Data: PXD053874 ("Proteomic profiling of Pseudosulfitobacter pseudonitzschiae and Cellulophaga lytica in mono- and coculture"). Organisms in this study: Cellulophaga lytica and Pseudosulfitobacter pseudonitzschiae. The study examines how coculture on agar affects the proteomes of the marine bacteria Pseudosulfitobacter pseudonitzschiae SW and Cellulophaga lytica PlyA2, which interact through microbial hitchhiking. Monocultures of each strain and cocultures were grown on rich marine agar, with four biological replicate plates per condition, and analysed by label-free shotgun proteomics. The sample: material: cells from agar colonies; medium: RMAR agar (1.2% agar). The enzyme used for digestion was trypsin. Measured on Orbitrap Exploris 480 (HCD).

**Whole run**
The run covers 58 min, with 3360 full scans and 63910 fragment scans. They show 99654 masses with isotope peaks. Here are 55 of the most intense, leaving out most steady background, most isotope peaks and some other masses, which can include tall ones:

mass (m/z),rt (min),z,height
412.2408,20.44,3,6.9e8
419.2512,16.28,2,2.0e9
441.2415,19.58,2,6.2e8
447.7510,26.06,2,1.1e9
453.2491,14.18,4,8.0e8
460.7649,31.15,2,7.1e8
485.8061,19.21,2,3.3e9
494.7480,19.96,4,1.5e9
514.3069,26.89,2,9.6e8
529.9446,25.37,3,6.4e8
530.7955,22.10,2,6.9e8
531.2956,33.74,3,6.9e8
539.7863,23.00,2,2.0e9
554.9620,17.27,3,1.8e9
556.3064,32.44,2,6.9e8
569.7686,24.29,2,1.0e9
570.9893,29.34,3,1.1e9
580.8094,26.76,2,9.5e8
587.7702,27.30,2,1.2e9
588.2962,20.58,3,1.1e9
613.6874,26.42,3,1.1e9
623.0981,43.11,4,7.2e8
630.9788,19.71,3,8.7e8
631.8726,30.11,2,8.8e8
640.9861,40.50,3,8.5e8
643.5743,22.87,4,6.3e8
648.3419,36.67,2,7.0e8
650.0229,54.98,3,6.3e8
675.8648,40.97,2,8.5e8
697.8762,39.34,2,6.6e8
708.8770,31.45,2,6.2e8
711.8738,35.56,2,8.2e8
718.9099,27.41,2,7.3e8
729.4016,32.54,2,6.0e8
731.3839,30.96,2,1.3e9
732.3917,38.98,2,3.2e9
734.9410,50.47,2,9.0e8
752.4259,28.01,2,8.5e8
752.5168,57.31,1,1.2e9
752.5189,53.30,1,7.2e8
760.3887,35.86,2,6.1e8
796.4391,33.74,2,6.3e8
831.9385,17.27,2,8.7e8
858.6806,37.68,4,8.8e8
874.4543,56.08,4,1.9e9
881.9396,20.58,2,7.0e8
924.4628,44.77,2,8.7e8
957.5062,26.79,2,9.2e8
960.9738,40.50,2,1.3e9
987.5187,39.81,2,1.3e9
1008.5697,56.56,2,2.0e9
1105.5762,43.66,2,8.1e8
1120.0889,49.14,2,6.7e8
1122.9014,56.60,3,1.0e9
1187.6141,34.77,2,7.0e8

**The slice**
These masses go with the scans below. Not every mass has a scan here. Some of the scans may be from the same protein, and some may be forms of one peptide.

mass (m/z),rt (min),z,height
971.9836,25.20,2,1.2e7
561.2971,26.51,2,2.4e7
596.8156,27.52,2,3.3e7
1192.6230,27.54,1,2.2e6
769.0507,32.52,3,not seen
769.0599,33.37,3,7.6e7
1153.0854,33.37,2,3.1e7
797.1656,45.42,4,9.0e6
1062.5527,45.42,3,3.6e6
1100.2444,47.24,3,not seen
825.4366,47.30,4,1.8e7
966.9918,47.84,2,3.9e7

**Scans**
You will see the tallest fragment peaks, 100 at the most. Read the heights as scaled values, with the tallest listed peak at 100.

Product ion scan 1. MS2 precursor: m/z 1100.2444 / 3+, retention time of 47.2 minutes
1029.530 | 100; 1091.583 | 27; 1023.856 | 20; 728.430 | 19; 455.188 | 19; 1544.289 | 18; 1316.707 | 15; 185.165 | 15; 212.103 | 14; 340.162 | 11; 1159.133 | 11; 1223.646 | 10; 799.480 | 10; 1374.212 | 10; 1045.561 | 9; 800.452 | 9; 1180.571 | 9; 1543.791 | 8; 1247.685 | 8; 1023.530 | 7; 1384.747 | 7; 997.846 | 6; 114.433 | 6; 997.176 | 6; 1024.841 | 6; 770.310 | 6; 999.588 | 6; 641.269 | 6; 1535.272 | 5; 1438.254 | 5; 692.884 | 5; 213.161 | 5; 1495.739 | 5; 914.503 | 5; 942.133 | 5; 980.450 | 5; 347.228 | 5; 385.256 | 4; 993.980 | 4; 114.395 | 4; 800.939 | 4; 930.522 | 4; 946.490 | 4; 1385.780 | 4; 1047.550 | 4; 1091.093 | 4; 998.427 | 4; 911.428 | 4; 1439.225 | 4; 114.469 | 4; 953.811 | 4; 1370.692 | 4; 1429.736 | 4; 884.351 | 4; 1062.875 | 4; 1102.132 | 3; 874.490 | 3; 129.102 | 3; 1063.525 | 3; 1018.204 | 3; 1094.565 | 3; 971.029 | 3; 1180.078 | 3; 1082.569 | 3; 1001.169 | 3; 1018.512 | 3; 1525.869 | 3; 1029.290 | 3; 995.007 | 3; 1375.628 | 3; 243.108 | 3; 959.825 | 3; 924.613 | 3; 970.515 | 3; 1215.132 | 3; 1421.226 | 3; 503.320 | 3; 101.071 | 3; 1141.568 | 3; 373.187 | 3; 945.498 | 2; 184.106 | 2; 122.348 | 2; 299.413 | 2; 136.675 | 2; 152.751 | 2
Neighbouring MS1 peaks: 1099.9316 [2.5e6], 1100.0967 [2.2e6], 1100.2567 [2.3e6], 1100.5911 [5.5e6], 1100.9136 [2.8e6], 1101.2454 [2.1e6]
Peptide candidates: {"LVPNQDWENITELFSKHFTSIAPQGVTVK": 0.99}
Peaks accounted for: y3 = 347.228, y5 = 503.320, y7 = 728.430, y8 = 799.480, y10 = 999.588, y12 = 1247.685, y13 = 1384.747, y13 2+ = 692.884, y15 2+ = 800.452, y17 2+ = 930.522, y19 2+ = 1045.561, y21 2+ = 1159.133, y22 2+ = 1223.646, y23 2+ = 1316.707, y24 2+ = 1374.212, y25 2+ = 1438.254, y26 3+ = 997.176, y27 2+ = 1543.791, y27 3+ = 1029.530, b2 = 213.161, y1-H2O = 129.102, y22-NH3 2+ = 1215.132, y25-NH3 2+ = 1429.736, y27-NH3 2+ = 1535.272, b19-H2O 2+ = 1141.568, a2 = 185.165, prec-NH3 3+ = 1094.565, internal-PNQ = 340.162, internal-PNQD = 455.188, internal-PNQDW = 641.269, internal-PNQDWE = 770.310, Q immonium = 101.071, y27 2+ isotope = 1544.289

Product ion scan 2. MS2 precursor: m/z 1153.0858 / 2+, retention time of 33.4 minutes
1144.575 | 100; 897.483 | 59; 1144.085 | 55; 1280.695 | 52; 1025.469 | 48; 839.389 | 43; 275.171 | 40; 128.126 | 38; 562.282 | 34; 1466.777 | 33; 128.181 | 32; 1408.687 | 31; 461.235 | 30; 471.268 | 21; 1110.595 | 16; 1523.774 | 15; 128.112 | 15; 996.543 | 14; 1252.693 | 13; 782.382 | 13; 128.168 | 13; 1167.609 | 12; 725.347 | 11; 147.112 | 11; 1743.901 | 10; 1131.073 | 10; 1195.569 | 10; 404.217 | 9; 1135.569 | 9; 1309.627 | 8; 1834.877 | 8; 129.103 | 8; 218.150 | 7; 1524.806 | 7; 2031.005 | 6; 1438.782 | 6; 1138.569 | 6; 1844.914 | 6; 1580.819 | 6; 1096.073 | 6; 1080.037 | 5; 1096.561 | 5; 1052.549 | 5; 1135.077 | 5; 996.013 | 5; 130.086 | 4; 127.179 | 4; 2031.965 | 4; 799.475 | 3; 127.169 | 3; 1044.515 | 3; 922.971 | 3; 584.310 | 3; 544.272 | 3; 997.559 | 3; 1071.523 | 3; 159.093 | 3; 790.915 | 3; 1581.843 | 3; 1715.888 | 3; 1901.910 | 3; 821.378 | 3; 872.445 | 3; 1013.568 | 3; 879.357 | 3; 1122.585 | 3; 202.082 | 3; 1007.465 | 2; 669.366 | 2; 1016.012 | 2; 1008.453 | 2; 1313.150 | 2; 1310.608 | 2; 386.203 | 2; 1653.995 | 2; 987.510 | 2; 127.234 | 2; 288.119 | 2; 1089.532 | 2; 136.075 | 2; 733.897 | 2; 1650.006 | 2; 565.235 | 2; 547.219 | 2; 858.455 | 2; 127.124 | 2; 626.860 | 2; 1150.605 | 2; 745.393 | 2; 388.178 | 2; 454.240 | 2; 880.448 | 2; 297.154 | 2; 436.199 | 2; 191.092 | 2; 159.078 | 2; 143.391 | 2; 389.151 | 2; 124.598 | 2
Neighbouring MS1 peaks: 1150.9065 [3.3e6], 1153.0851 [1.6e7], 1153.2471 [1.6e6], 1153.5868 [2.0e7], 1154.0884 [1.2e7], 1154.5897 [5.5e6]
Peptide candidates: {"NSIRPTLDVNGIWGGYTGEGAK": 0.99}
Peaks accounted for: y1 = 147.112, y2 = 218.150, y3 = 275.171, y4 = 404.217, y5 = 461.235, y6 = 562.282, y7 = 725.347, y8 = 782.382, y9 = 839.389, y10 = 1025.469, y11 = 1138.569, y12 = 1195.569, y13 = 1309.627, y14 = 1408.687, y18 = 1834.877, y19 2+ = 996.013, y20 2+ = 1052.549, y21 2+ = 1096.073, b2 = 202.082, b4 = 471.268, b6 = 669.366, b8 = 897.483, b9 = 996.543, b10 = 1110.595, b11 = 1167.609, b11 2+ = 584.310, b12 = 1280.695, b13 = 1466.777, b13 2+ = 733.897, b14 = 1523.774, b15 = 1580.819, b15 2+ = 790.915, b16 = 1743.901, b16 2+ = 872.445, b17 = 1844.914, b17 2+ = 922.971, b19 = 2031.005, b19 2+ = 1016.012, b20 2+ = 1044.515, b21 2+ = 1080.037, y1-H2O = 129.103, y1-NH3 = 130.086, y4-H2O = 386.203, y6-H2O = 544.272, y9-H2O = 821.378, y10-H2O = 1007.465, y10-NH3 = 1008.453, b3-H2O = 297.154, b4-NH3 = 454.240, b8-NH3 = 880.448, b11-NH3 = 1150.605, b21-NH3 2+ = 1071.523, a13 = 1438.782, a16 = 1715.888, prec-H2O 2+ = 1144.085, prec-NH3 2+ = 1144.575, internal-TG = 159.078, internal-TGE = 288.119, Y immonium = 136.075, W immonium = 159.093

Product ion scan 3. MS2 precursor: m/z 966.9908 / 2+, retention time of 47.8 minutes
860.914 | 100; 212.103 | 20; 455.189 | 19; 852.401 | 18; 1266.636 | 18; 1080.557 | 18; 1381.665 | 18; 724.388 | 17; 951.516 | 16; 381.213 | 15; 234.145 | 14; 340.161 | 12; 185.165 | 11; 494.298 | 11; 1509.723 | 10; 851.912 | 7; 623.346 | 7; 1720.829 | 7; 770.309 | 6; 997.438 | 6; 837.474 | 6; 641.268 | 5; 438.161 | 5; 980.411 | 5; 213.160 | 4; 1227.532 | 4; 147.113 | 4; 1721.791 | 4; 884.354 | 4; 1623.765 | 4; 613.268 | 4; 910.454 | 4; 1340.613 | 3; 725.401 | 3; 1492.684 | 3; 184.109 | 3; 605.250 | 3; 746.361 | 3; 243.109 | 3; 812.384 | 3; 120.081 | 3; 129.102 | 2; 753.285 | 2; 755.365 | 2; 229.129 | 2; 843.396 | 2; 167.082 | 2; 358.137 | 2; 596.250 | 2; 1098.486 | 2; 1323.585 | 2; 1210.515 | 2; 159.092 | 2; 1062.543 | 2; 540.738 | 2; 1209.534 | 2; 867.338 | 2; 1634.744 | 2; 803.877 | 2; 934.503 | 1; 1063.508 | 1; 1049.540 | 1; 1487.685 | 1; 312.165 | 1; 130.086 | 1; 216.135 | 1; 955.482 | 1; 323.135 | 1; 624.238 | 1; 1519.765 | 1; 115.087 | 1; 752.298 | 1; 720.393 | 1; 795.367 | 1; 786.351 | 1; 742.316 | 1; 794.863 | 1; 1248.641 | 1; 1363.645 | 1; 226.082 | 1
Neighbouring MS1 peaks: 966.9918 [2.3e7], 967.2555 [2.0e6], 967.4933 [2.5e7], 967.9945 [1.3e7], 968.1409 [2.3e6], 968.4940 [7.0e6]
Against scan 1, the neutral mass is about 1365.74 Da lighter. Recurring here: that scan's b2. Moved by the same mass, divided by the ion's charge: that scan's y25 2+ to 755.365 (y12 2+ here), y27 2+ to 860.914 (y14 2+ here).
Peptide candidates: {"LVPNQDWENITELFSK": 0.99}
Peaks accounted for: y1 = 147.113, y2 = 234.145, y3 = 381.213, y4 = 494.298, y5 = 623.346, y6 = 724.388, y7 = 837.474, y8 = 951.516, y9 = 1080.557, y10 = 1266.636, y11 = 1381.665, y12 = 1509.723, y12 2+ = 755.365, y13 = 1623.765, y13 2+ = 812.384, y14 = 1720.829, y14 2+ = 860.914, y15 2+ = 910.454, b2 = 213.160, y1-H2O = 129.102, y1-NH3 = 130.086, y2-H2O = 216.135, y9-H2O = 1062.543, y11-H2O = 1363.645, y12-NH3 = 1492.684, y12-H2O 2+ = 746.361, y13-NH3 2+ = 803.877, y14-H2O 2+ = 851.912, y14-NH3 2+ = 852.401, a2 = 185.165, internal-PN-CO = 184.109, internal-PN = 212.103, internal-NQ = 243.109, internal-PNQ = 340.161, internal-NQD = 358.137, internal-PNQD = 455.189, internal-PNQDW = 641.268, internal-PNQDWE = 770.309, F immonium = 120.081, W immonium = 159.092

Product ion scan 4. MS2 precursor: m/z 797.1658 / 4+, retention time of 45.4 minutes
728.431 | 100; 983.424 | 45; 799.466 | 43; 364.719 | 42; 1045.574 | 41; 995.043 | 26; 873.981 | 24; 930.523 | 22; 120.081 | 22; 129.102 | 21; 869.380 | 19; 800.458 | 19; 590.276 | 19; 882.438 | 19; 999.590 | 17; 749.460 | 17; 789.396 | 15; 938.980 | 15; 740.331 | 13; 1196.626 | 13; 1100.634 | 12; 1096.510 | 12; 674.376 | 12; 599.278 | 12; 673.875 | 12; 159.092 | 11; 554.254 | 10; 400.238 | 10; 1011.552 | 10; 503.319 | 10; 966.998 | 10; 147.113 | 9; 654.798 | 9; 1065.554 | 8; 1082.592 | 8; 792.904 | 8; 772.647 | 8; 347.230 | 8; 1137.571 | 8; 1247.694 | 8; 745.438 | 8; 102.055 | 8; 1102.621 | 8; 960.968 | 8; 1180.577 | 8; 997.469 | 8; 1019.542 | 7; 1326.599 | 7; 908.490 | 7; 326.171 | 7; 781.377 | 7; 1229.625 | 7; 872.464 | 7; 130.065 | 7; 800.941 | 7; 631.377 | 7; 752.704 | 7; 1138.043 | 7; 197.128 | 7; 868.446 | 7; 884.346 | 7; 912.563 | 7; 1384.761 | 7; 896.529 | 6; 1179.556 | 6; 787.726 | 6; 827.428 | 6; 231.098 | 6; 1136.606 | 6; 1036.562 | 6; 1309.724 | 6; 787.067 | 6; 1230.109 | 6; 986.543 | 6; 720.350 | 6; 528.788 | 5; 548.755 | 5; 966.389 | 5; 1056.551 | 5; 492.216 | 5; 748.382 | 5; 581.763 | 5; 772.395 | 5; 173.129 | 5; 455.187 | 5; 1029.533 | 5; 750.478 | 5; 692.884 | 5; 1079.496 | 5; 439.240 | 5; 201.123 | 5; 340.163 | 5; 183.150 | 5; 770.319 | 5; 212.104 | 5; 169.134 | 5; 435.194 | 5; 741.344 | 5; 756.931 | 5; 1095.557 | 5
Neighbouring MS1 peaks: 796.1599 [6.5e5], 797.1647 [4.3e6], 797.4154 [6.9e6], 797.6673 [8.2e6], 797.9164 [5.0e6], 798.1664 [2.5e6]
Against scan 1, this peptide measures about 113.08 Da lighter. Shared peaks include scan 1's y8, y10, y12, y13, y13 2+, y17 2+, y19 2+ and y27 3+.
Peptide candidates: {"VPNQDWENITELFSKHFTSIAPQGVTVK": 0.99}
Peaks accounted for: y1 = 147.113, y3 = 347.230, y5 = 503.319, y6 = 631.377, y7 = 728.431, y7 2+ = 364.719, y8 = 799.466, y8 2+ = 400.238, y10 = 999.590, y11 = 1100.634, y12 = 1247.694, y13 = 1384.761, y13 2+ = 692.884, y14 2+ = 756.931, y16 2+ = 873.981, y17 2+ = 930.523, y18 2+ = 995.043, y19 2+ = 1045.574, y27 3+ = 1029.533, y27 4+ = 772.395, b2 = 197.128, b5 = 554.254, b6 = 740.331, b7 = 869.380, b8 = 983.424, b9 = 1096.510, b11 = 1326.599, y1-H2O = 129.102, y19-H2O 2+ = 1036.562, b8-NH3 = 966.389, b10-H2O = 1179.556, b16-H2O 2+ = 960.968, a2 = 169.134, prec-NH3 4+ = 792.904, internal-SI-CO = 173.129, internal-SI = 201.123, internal-PN = 212.104, internal-TE = 231.098, internal-PNQ = 340.163, internal-PNQD = 455.187, E immonium = 102.055, F immonium = 120.081, W immonium = 159.092, y27 4+ isotope = 772.647

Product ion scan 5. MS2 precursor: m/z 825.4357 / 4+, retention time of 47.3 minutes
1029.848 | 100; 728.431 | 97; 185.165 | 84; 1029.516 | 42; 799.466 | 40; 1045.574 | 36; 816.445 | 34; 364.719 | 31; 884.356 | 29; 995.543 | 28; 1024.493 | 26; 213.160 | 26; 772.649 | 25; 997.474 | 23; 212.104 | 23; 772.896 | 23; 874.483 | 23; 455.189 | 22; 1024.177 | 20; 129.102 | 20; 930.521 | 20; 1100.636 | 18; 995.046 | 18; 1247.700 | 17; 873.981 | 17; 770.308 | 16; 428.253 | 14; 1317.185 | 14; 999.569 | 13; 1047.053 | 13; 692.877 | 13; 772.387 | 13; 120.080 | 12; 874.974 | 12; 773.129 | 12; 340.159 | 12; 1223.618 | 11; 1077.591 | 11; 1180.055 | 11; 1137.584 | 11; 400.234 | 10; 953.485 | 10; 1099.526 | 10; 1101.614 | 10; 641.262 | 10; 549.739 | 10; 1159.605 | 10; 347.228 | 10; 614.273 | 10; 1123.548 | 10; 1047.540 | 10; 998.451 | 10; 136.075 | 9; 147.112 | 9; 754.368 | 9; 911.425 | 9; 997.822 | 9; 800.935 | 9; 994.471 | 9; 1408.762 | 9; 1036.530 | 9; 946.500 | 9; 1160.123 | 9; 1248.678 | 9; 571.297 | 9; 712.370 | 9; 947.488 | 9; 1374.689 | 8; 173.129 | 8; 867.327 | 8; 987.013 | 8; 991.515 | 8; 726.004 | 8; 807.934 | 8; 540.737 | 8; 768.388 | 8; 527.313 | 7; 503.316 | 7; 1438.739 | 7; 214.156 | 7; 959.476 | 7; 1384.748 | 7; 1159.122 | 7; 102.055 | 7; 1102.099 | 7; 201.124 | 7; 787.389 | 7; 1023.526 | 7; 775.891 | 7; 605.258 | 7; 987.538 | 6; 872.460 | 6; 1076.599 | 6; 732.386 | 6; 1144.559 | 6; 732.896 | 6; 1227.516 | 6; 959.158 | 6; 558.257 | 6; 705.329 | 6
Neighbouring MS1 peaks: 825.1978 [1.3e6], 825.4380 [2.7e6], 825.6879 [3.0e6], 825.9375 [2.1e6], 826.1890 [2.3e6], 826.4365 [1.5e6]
Same neutral mass as scan 1, at another charge and at about the same time. Shared peaks include that scan's y10, y12, y13, y13 2+, y17 2+, y19 2+, y21 2+ and y27 3+.
Peptide candidates: {"LVPNQDWENITELFSKHFTSIAPQGVTVK": 0.99}
Peaks accounted for: y1 = 147.112, y3 = 347.228, y5 = 503.316, y7 = 728.431, y7 2+ = 364.719, y8 = 799.466, y8 2+ = 400.234, y10 = 999.569, y11 = 1100.636, y12 = 1247.700, y13 = 1384.748, y13 2+ = 692.877, y16 2+ = 873.981, y17 2+ = 930.521, y18 2+ = 995.046, y19 2+ = 1045.574, y20 2+ = 1102.099, y21 2+ = 1159.122, y25 3+ = 959.158, y27 3+ = 1029.516, b2 = 213.160, y1-H2O = 129.102, a2 = 185.165, internal-PNQ = 340.159, internal-PNQD = 455.189, internal-PNQDW = 641.262, internal-PNQDWE = 770.308, E immonium = 102.055, F immonium = 120.080, y16 2+ isotope = 874.483, y18 2+ isotope = 995.543, y27 3+ isotope = 1029.848

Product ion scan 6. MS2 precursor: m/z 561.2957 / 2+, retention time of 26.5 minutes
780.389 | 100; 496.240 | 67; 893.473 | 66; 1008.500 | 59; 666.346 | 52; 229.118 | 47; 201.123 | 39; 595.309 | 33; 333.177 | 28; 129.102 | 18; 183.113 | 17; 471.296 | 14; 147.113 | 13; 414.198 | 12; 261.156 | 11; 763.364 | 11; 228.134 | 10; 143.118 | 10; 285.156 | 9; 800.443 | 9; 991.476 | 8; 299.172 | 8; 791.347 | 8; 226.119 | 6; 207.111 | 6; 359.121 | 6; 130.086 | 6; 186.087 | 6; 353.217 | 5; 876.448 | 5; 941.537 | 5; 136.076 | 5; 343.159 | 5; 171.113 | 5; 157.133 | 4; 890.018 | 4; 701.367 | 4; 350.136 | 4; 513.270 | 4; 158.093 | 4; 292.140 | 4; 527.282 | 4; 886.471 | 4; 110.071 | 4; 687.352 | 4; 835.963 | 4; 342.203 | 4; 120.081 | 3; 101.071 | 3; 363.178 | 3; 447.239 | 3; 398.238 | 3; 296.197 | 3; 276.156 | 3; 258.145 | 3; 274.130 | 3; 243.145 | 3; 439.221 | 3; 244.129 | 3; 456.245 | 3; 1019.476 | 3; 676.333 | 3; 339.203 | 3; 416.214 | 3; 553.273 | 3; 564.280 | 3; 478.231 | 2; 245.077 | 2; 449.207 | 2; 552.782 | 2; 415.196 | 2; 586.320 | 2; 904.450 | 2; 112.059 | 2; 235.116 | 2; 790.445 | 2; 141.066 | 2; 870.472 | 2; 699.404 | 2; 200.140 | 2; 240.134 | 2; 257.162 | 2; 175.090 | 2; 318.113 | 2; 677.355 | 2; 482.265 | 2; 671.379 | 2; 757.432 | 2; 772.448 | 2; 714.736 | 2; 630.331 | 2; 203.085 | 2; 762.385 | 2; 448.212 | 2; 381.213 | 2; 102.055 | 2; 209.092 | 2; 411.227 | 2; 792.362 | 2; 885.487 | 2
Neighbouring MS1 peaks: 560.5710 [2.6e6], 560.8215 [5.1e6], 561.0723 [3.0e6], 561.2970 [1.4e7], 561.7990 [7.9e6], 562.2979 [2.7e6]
Peptide candidates: {"LDINAVYGEK": 0.99}
Peaks accounted for: y1 = 147.113, y2 = 276.156, y3 = 333.177, y4 = 496.240, y5 = 595.309, y6 = 666.346, y7 = 780.389, y8 = 893.473, y8 2+ = 447.239, y9 = 1008.500, b2 = 229.118, b3 = 342.203, b4 = 456.245, b5 = 527.282, y1-H2O = 129.102, y1-NH3 = 130.086, y2-H2O = 258.145, y4-H2O = 478.231, y7-H2O = 762.385, y7-NH3 = 763.364, y8-NH3 = 876.448, y9-NH3 = 991.476, b4-NH3 = 439.221, a2 = 201.123, prec-NH3 2+ = 552.782, internal-AV-CO = 143.118, internal-NA-CO = 158.093, internal-AV = 171.113, internal-NA = 186.087, internal-IN-CO = 200.140, internal-IN = 228.134, internal-NAV = 285.156, internal-INA = 299.172, internal-DIN = 343.159, internal-YGE = 350.136, internal-INAV = 398.238, internal-DINA = 414.198, E immonium = 102.055, Y immonium = 136.076

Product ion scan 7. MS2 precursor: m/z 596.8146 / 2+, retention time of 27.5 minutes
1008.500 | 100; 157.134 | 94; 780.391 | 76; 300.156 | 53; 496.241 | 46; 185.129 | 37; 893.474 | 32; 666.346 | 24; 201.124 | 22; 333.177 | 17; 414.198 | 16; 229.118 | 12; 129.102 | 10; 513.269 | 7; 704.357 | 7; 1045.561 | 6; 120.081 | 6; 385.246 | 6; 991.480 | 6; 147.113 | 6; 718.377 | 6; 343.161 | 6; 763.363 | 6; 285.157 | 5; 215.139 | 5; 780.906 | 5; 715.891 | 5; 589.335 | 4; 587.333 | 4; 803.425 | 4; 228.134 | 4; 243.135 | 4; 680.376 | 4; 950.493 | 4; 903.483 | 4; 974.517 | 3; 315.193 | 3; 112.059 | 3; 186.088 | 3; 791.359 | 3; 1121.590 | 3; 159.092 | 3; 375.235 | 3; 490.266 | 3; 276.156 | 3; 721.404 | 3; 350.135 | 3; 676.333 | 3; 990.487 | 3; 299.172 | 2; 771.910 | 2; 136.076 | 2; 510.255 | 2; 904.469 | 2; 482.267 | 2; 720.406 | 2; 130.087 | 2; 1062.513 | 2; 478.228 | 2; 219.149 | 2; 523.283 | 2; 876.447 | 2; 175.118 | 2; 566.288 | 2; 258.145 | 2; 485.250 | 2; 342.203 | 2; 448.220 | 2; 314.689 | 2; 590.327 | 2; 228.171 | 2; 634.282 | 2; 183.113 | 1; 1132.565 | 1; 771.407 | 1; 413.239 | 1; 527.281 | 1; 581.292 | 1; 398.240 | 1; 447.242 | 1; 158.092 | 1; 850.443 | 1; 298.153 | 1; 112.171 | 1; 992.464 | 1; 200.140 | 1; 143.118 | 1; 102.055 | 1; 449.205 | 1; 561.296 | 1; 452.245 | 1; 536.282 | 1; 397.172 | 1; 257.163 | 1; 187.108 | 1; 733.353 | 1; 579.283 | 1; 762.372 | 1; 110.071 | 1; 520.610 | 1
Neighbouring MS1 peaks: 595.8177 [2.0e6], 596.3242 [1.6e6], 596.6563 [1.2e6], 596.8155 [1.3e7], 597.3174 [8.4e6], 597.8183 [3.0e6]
Relative to scan 6, the neutral mass is about 71.04 Da heavier. Recurring here: that scan's y2, y3, y4, y6, y7, y8, y8 2+ and y9. Moved by the same mass: scan 6's b2 to 300.156 (b3 here), b3 to 413.239 (b4 here), b4 to 527.281 (b5 here).
Peptide candidates: {"ALDINAVYGEK": 0.99}
Peaks accounted for: y1 = 147.113, y2 = 276.156, y3 = 333.177, y4 = 496.241, y6 = 666.346, y7 = 780.391, y8 = 893.474, y8 2+ = 447.242, y9 = 1008.500, y10 = 1121.590, y10 2+ = 561.296, b2 = 185.129, b3 = 300.156, b4 = 413.239, b5 = 527.281, y1-H2O = 129.102, y1-NH3 = 130.087, y2-H2O = 258.145, y4-H2O = 478.228, y7-H2O = 762.372, y7-NH3 = 763.363, y8-NH3 = 876.447, y9-H2O = 990.487, y9-NH3 = 991.480, b5-NH3 = 510.255, b6-NH3 = 581.292, a2 = 157.134, a4 = 385.246, internal-NA-CO = 158.092, internal-NA = 186.088, internal-LD-CO = 201.124, internal-LD = 229.118, internal-NAV = 285.157, internal-INA = 299.172, internal-LDI = 342.203, internal-DIN = 343.161, internal-YGE = 350.135, internal-INAV = 398.240, internal-DINA = 414.198, internal-NAVY = 448.220, internal-VYGE = 449.205, E immonium = 102.055, Y immonium = 136.076
Likely interfering peptide: GGIEAWKAAGKEVDSLR (3+, m/z 596.32): y1 = 175.118, b3 = 228.134, y3 = 375.235, y4 = 490.266, y5 = 589.335, y6 = 718.377, y10 = 1045.561

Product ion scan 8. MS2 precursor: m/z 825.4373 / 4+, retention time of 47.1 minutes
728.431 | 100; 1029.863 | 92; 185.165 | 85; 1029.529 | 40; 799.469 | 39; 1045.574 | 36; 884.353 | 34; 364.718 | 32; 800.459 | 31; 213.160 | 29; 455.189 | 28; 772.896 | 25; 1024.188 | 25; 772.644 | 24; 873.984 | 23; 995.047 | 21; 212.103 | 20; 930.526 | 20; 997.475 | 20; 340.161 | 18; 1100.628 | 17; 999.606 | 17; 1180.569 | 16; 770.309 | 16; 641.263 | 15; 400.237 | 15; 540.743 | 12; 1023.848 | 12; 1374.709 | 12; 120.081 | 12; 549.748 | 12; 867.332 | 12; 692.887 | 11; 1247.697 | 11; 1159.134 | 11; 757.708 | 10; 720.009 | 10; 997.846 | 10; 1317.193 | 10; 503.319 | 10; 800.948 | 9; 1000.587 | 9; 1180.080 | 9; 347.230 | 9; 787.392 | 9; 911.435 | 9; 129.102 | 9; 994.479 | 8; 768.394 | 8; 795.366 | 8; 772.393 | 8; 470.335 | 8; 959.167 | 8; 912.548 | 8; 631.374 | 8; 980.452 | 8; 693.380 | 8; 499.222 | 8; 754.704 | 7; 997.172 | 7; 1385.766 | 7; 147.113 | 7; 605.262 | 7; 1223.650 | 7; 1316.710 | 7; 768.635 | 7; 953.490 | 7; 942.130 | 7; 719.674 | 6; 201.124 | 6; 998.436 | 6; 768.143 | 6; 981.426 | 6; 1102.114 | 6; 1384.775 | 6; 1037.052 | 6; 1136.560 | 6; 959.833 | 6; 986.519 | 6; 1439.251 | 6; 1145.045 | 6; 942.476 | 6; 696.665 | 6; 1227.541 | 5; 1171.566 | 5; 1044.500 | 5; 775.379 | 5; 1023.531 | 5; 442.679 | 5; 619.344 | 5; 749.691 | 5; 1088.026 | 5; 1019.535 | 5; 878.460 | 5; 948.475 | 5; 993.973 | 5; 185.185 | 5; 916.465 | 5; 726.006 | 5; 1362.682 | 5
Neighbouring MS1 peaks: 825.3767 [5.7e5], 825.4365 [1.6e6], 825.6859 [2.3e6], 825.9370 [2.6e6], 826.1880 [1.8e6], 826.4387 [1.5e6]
The same precursor as scan 5 and at about the same time. The peaks in common include that scan's y16 2+, y17 2+, y18 2+, y19 2+, y20 2+, y21 2+, y25 3+ and y27 3+.
Peptide candidates: {"LVPNQDWENITELFSKHFTSIAPQGVTVK": 0.99}
Peaks accounted for: y1 = 147.113, y3 = 347.230, y5 = 503.319, y6 = 631.374, y7 = 728.431, y7 2+ = 364.718, y8 = 799.469, y8 2+ = 400.237, y9 = 912.548, y11 = 1100.628, y12 = 1247.697, y13 = 1384.775, y13 2+ = 692.887, y15 2+ = 800.459, y16 2+ = 873.984, y17 2+ = 930.526, y18 2+ = 995.047, y19 2+ = 1045.574, y20 2+ = 1102.114, y21 2+ = 1159.134, y22 2+ = 1223.650, y23 2+ = 1316.710, y24 3+ = 916.465, y25 3+ = 959.167, y26 3+ = 997.172, y27 3+ = 1029.529, y27 4+ = 772.393, b2 = 213.160, y1-H2O = 129.102, y18-NH3 2+ = 986.519, y19-NH3 2+ = 1037.052, a2 = 185.165, internal-SI = 201.124, internal-PN = 212.103, internal-PNQ = 340.161, internal-PNQD = 455.189, internal-PNQDWE = 770.309, F immonium = 120.081, y27 4+ isotope = 772.644, y27 4+ 2nd isotope = 772.896, y27 3+ isotope = 1029.863

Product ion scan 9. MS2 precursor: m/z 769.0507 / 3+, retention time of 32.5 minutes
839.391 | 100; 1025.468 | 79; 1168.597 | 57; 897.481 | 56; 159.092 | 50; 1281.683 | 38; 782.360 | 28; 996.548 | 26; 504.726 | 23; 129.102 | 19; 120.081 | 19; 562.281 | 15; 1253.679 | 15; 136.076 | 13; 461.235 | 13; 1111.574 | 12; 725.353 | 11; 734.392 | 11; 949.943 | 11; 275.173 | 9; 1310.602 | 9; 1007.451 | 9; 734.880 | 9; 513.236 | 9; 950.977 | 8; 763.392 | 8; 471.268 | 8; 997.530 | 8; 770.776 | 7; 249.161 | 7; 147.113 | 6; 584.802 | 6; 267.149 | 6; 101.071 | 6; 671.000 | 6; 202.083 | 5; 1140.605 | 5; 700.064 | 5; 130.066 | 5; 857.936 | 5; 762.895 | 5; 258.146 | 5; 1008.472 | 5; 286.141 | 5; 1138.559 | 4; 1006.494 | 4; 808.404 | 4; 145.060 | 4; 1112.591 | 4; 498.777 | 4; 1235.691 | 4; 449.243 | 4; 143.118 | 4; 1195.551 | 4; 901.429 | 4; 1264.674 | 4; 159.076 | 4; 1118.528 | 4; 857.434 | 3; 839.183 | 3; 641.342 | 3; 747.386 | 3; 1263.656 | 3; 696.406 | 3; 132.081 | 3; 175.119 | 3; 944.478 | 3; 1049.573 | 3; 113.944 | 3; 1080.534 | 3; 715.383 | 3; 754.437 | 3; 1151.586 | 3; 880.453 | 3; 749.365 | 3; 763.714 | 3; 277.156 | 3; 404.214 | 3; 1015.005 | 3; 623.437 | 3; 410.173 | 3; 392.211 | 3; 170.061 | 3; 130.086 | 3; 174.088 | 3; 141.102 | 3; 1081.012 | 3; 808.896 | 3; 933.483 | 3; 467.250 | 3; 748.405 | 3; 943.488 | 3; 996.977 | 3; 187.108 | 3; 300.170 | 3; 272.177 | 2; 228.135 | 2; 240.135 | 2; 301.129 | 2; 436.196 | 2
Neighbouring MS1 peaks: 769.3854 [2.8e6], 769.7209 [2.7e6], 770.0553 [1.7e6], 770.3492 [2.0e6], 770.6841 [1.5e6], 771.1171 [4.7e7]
Same neutral mass as scan 2, at another charge. Recurring here: that scan's y3, y4, y5, y6, y7, y9, y10 and y11.
Peptide candidates: {"NSIRPTLDVNGIWGGYTGEGAK": 0.90}
Peaks accounted for: y1 = 147.113, y3 = 275.173, y4 = 404.214, y5 = 461.235, y6 = 562.281, y7 = 725.353, y8 = 782.360, y9 = 839.391, y10 = 1025.468, y10 2+ = 513.236, y11 = 1138.559, b2 = 202.083, b4 = 471.268, b8 = 897.481, b8 2+ = 449.243, b9 = 996.548, b9 2+ = 498.777, y1-H2O = 129.102, y1-NH3 = 130.086, y3-NH3 = 258.146, y10-H2O = 1007.451, y10-NH3 2+ = 504.726, b8-NH3 = 880.453, b12-NH3 = 1263.656, a2 = 174.088, prec-NH3 3+ = 763.392, internal-TG = 159.076, internal-IW-CO = 272.177, internal-IW = 300.170, internal-WGG = 301.129, Y immonium = 136.076, W immonium = 159.092

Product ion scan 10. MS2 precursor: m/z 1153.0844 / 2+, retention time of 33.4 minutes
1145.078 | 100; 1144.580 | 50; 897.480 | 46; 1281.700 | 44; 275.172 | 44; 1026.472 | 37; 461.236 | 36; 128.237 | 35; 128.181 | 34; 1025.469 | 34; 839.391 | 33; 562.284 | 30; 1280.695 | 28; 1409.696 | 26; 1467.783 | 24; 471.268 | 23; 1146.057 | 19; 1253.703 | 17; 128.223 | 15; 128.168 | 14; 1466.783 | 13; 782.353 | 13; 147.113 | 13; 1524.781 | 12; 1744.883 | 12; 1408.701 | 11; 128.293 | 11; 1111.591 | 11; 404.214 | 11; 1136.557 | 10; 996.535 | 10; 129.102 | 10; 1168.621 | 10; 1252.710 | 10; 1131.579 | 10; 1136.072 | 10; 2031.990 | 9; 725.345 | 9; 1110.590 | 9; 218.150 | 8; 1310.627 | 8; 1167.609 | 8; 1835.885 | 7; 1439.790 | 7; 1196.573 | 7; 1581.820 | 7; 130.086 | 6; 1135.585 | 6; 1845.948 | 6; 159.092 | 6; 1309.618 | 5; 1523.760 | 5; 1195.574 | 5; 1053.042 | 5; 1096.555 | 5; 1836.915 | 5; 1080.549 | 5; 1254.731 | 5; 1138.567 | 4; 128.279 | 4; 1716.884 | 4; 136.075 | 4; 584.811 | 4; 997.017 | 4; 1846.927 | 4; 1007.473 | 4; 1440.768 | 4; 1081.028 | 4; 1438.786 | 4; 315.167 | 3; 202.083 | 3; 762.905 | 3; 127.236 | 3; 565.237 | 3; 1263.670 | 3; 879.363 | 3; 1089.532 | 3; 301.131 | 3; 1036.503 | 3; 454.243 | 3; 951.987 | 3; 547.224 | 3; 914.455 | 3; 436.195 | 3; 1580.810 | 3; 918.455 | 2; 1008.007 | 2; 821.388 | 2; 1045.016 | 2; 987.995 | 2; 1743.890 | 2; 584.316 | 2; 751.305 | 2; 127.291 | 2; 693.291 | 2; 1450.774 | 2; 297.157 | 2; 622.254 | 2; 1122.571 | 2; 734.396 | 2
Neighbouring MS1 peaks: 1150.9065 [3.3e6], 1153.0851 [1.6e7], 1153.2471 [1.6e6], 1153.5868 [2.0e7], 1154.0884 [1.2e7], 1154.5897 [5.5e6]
Same precursor as scan 2 and at about the same time. The peaks in common include scan 2's y4, y5, y6, y7, y9, y10, y12 and y13.
Peptide candidates: {"NSIRPTLDVNGIWGGYTGEGAK": 0.99}
Peaks accounted for: y1 = 147.113, y2 = 218.150, y3 = 275.172, y4 = 404.214, y5 = 461.236, y6 = 562.284, y7 = 725.345, y9 = 839.391, y10 = 1025.469, y12 = 1195.574, y13 = 1309.618, b2 = 202.083, b3 = 315.167, b4 = 471.268, b8 = 897.480, b10 = 1110.590, b11 = 1167.609, b11 2+ = 584.316, b12 = 1280.695, b13 = 1466.783, b15 = 1580.810, b16 = 1743.890, y1-H2O = 129.102, y1-NH3 = 130.086, y9-H2O = 821.388, b3-H2O = 297.157, b4-NH3 = 454.243, b12-NH3 = 1263.670, b17-NH3 2+ = 914.455, a13 = 1438.786, prec-NH3 2+ = 1144.580, internal-WGG = 301.131, Y immonium = 136.075, W immonium = 159.092, y10 isotope = 1026.472, b10 isotope = 1111.591, prec-NH3 2+ isotope = 1145.078, b11 isotope = 1168.621, y12 isotope = 1196.573, y13 isotope = 1310.627

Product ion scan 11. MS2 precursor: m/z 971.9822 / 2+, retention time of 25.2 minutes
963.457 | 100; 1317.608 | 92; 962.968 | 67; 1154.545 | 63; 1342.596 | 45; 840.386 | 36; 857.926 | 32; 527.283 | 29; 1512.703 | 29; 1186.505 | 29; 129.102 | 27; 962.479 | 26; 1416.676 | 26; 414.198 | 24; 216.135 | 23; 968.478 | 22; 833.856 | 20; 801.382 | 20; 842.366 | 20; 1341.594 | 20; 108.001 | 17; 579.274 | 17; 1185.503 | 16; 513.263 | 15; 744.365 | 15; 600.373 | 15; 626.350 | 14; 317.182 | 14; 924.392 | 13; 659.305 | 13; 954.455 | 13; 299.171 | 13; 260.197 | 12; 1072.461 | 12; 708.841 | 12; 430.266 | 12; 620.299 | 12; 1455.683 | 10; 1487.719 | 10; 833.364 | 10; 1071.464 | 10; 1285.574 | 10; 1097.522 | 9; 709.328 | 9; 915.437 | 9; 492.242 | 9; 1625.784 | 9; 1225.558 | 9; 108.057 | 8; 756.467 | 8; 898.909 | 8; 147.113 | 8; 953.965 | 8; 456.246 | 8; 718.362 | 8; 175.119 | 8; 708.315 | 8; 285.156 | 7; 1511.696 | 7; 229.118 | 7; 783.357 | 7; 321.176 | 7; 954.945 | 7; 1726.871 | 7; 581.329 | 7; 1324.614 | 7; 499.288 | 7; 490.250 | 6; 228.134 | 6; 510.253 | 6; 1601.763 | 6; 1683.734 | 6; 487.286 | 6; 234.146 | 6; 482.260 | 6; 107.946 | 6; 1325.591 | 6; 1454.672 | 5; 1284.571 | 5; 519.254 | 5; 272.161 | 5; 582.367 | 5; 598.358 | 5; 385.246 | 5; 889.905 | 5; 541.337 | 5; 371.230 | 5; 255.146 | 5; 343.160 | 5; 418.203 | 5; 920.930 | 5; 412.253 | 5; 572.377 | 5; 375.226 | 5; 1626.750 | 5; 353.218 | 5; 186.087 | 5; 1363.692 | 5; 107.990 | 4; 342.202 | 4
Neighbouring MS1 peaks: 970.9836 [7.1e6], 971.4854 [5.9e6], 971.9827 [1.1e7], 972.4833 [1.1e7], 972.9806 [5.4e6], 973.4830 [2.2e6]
Compared with scan 6, the neutral mass is about 821.37 Da heavier. Shared peaks include scan 6's b2, b3, b4 and b5. Moved by the same mass: scan 6's y1 to 968.478 (y8 here), y2 to 1097.522 (y9 here), y3 to 1154.545 (y10 here), y4 to 1317.608 (y11 here), y5 to 1416.676 (y12 here).
Peptide candidates: {"LDINAVYGEKGYTTNER": 0.99}
Peaks accounted for: y1 = 175.119, y3 = 418.203, y4 = 519.254, y5 = 620.299, y6 = 783.357, y7 = 840.386, y8 = 968.478, y9 = 1097.522, y10 = 1154.545, y11 = 1317.608, y11 2+ = 659.305, y12 = 1416.676, y12 2+ = 708.841, y13 = 1487.719, y13 2+ = 744.365, y14 = 1601.763, y14 2+ = 801.382, y15 2+ = 857.926, y16 2+ = 915.437, b2 = 229.118, b3 = 342.202, b4 = 456.246, b5 = 527.283, b6 = 626.350, b5-NH3 = 510.253, a5 = 499.288, a6 = 598.358, prec-H2O 2+ = 962.968, prec-NH3 2+ = 963.457, internal-NA = 186.087, internal-IN = 228.134, internal-NAV = 285.156, internal-INA = 299.171, internal-DIN = 343.160, internal-DINA = 414.198

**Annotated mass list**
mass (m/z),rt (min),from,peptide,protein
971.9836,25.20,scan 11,LDINAVYGEKGYTTNER,Beta-Ala-His dipeptidase (F0RA92)
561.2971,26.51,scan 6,LDINAVYGEK,Beta-Ala-His dipeptidase (F0RA92)
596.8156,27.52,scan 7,ALDINAVYGEK,Beta-Ala-His dipeptidase (F0RA92)
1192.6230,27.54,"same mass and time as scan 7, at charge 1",ALDINAVYGEK,Beta-Ala-His dipeptidase (F0RA92)
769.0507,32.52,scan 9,NSIRPTLDVNGIWGGYTGEGAK,Beta-Ala-His dipeptidase (F0RA92)
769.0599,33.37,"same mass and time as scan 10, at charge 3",NSIRPTLDVNGIWGGYTGEGAK,Beta-Ala-His dipeptidase (F0RA92)
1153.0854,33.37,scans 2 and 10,NSIRPTLDVNGIWGGYTGEGAK,Beta-Ala-His dipeptidase (F0RA92)
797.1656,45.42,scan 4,VPNQDWENITELFSKHFTSIAPQGVTVK,Beta-Ala-His dipeptidase (F0RA92)
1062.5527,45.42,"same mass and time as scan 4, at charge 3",VPNQDWENITELFSKHFTSIAPQGVTVK,Beta-Ala-His dipeptidase (F0RA92)
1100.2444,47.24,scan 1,LVPNQDWENITELFSKHFTSIAPQGVTVK,Beta-Ala-His dipeptidase (F0RA92)
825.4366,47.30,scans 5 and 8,LVPNQDWENITELFSKHFTSIAPQGVTVK,Beta-Ala-His dipeptidase (F0RA92)
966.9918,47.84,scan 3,LVPNQDWENITELFSK,Beta-Ala-His dipeptidase (F0RA92)

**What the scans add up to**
- Scans 1, 2, 3, 4, 5, 6, 7, 8, 9, 10 and 11: 7 peptides of Beta-Ala-His dipeptidase (Celly_1612, F0RA92). These scans cover residues 280-319 and 334-362 of its 462 residues.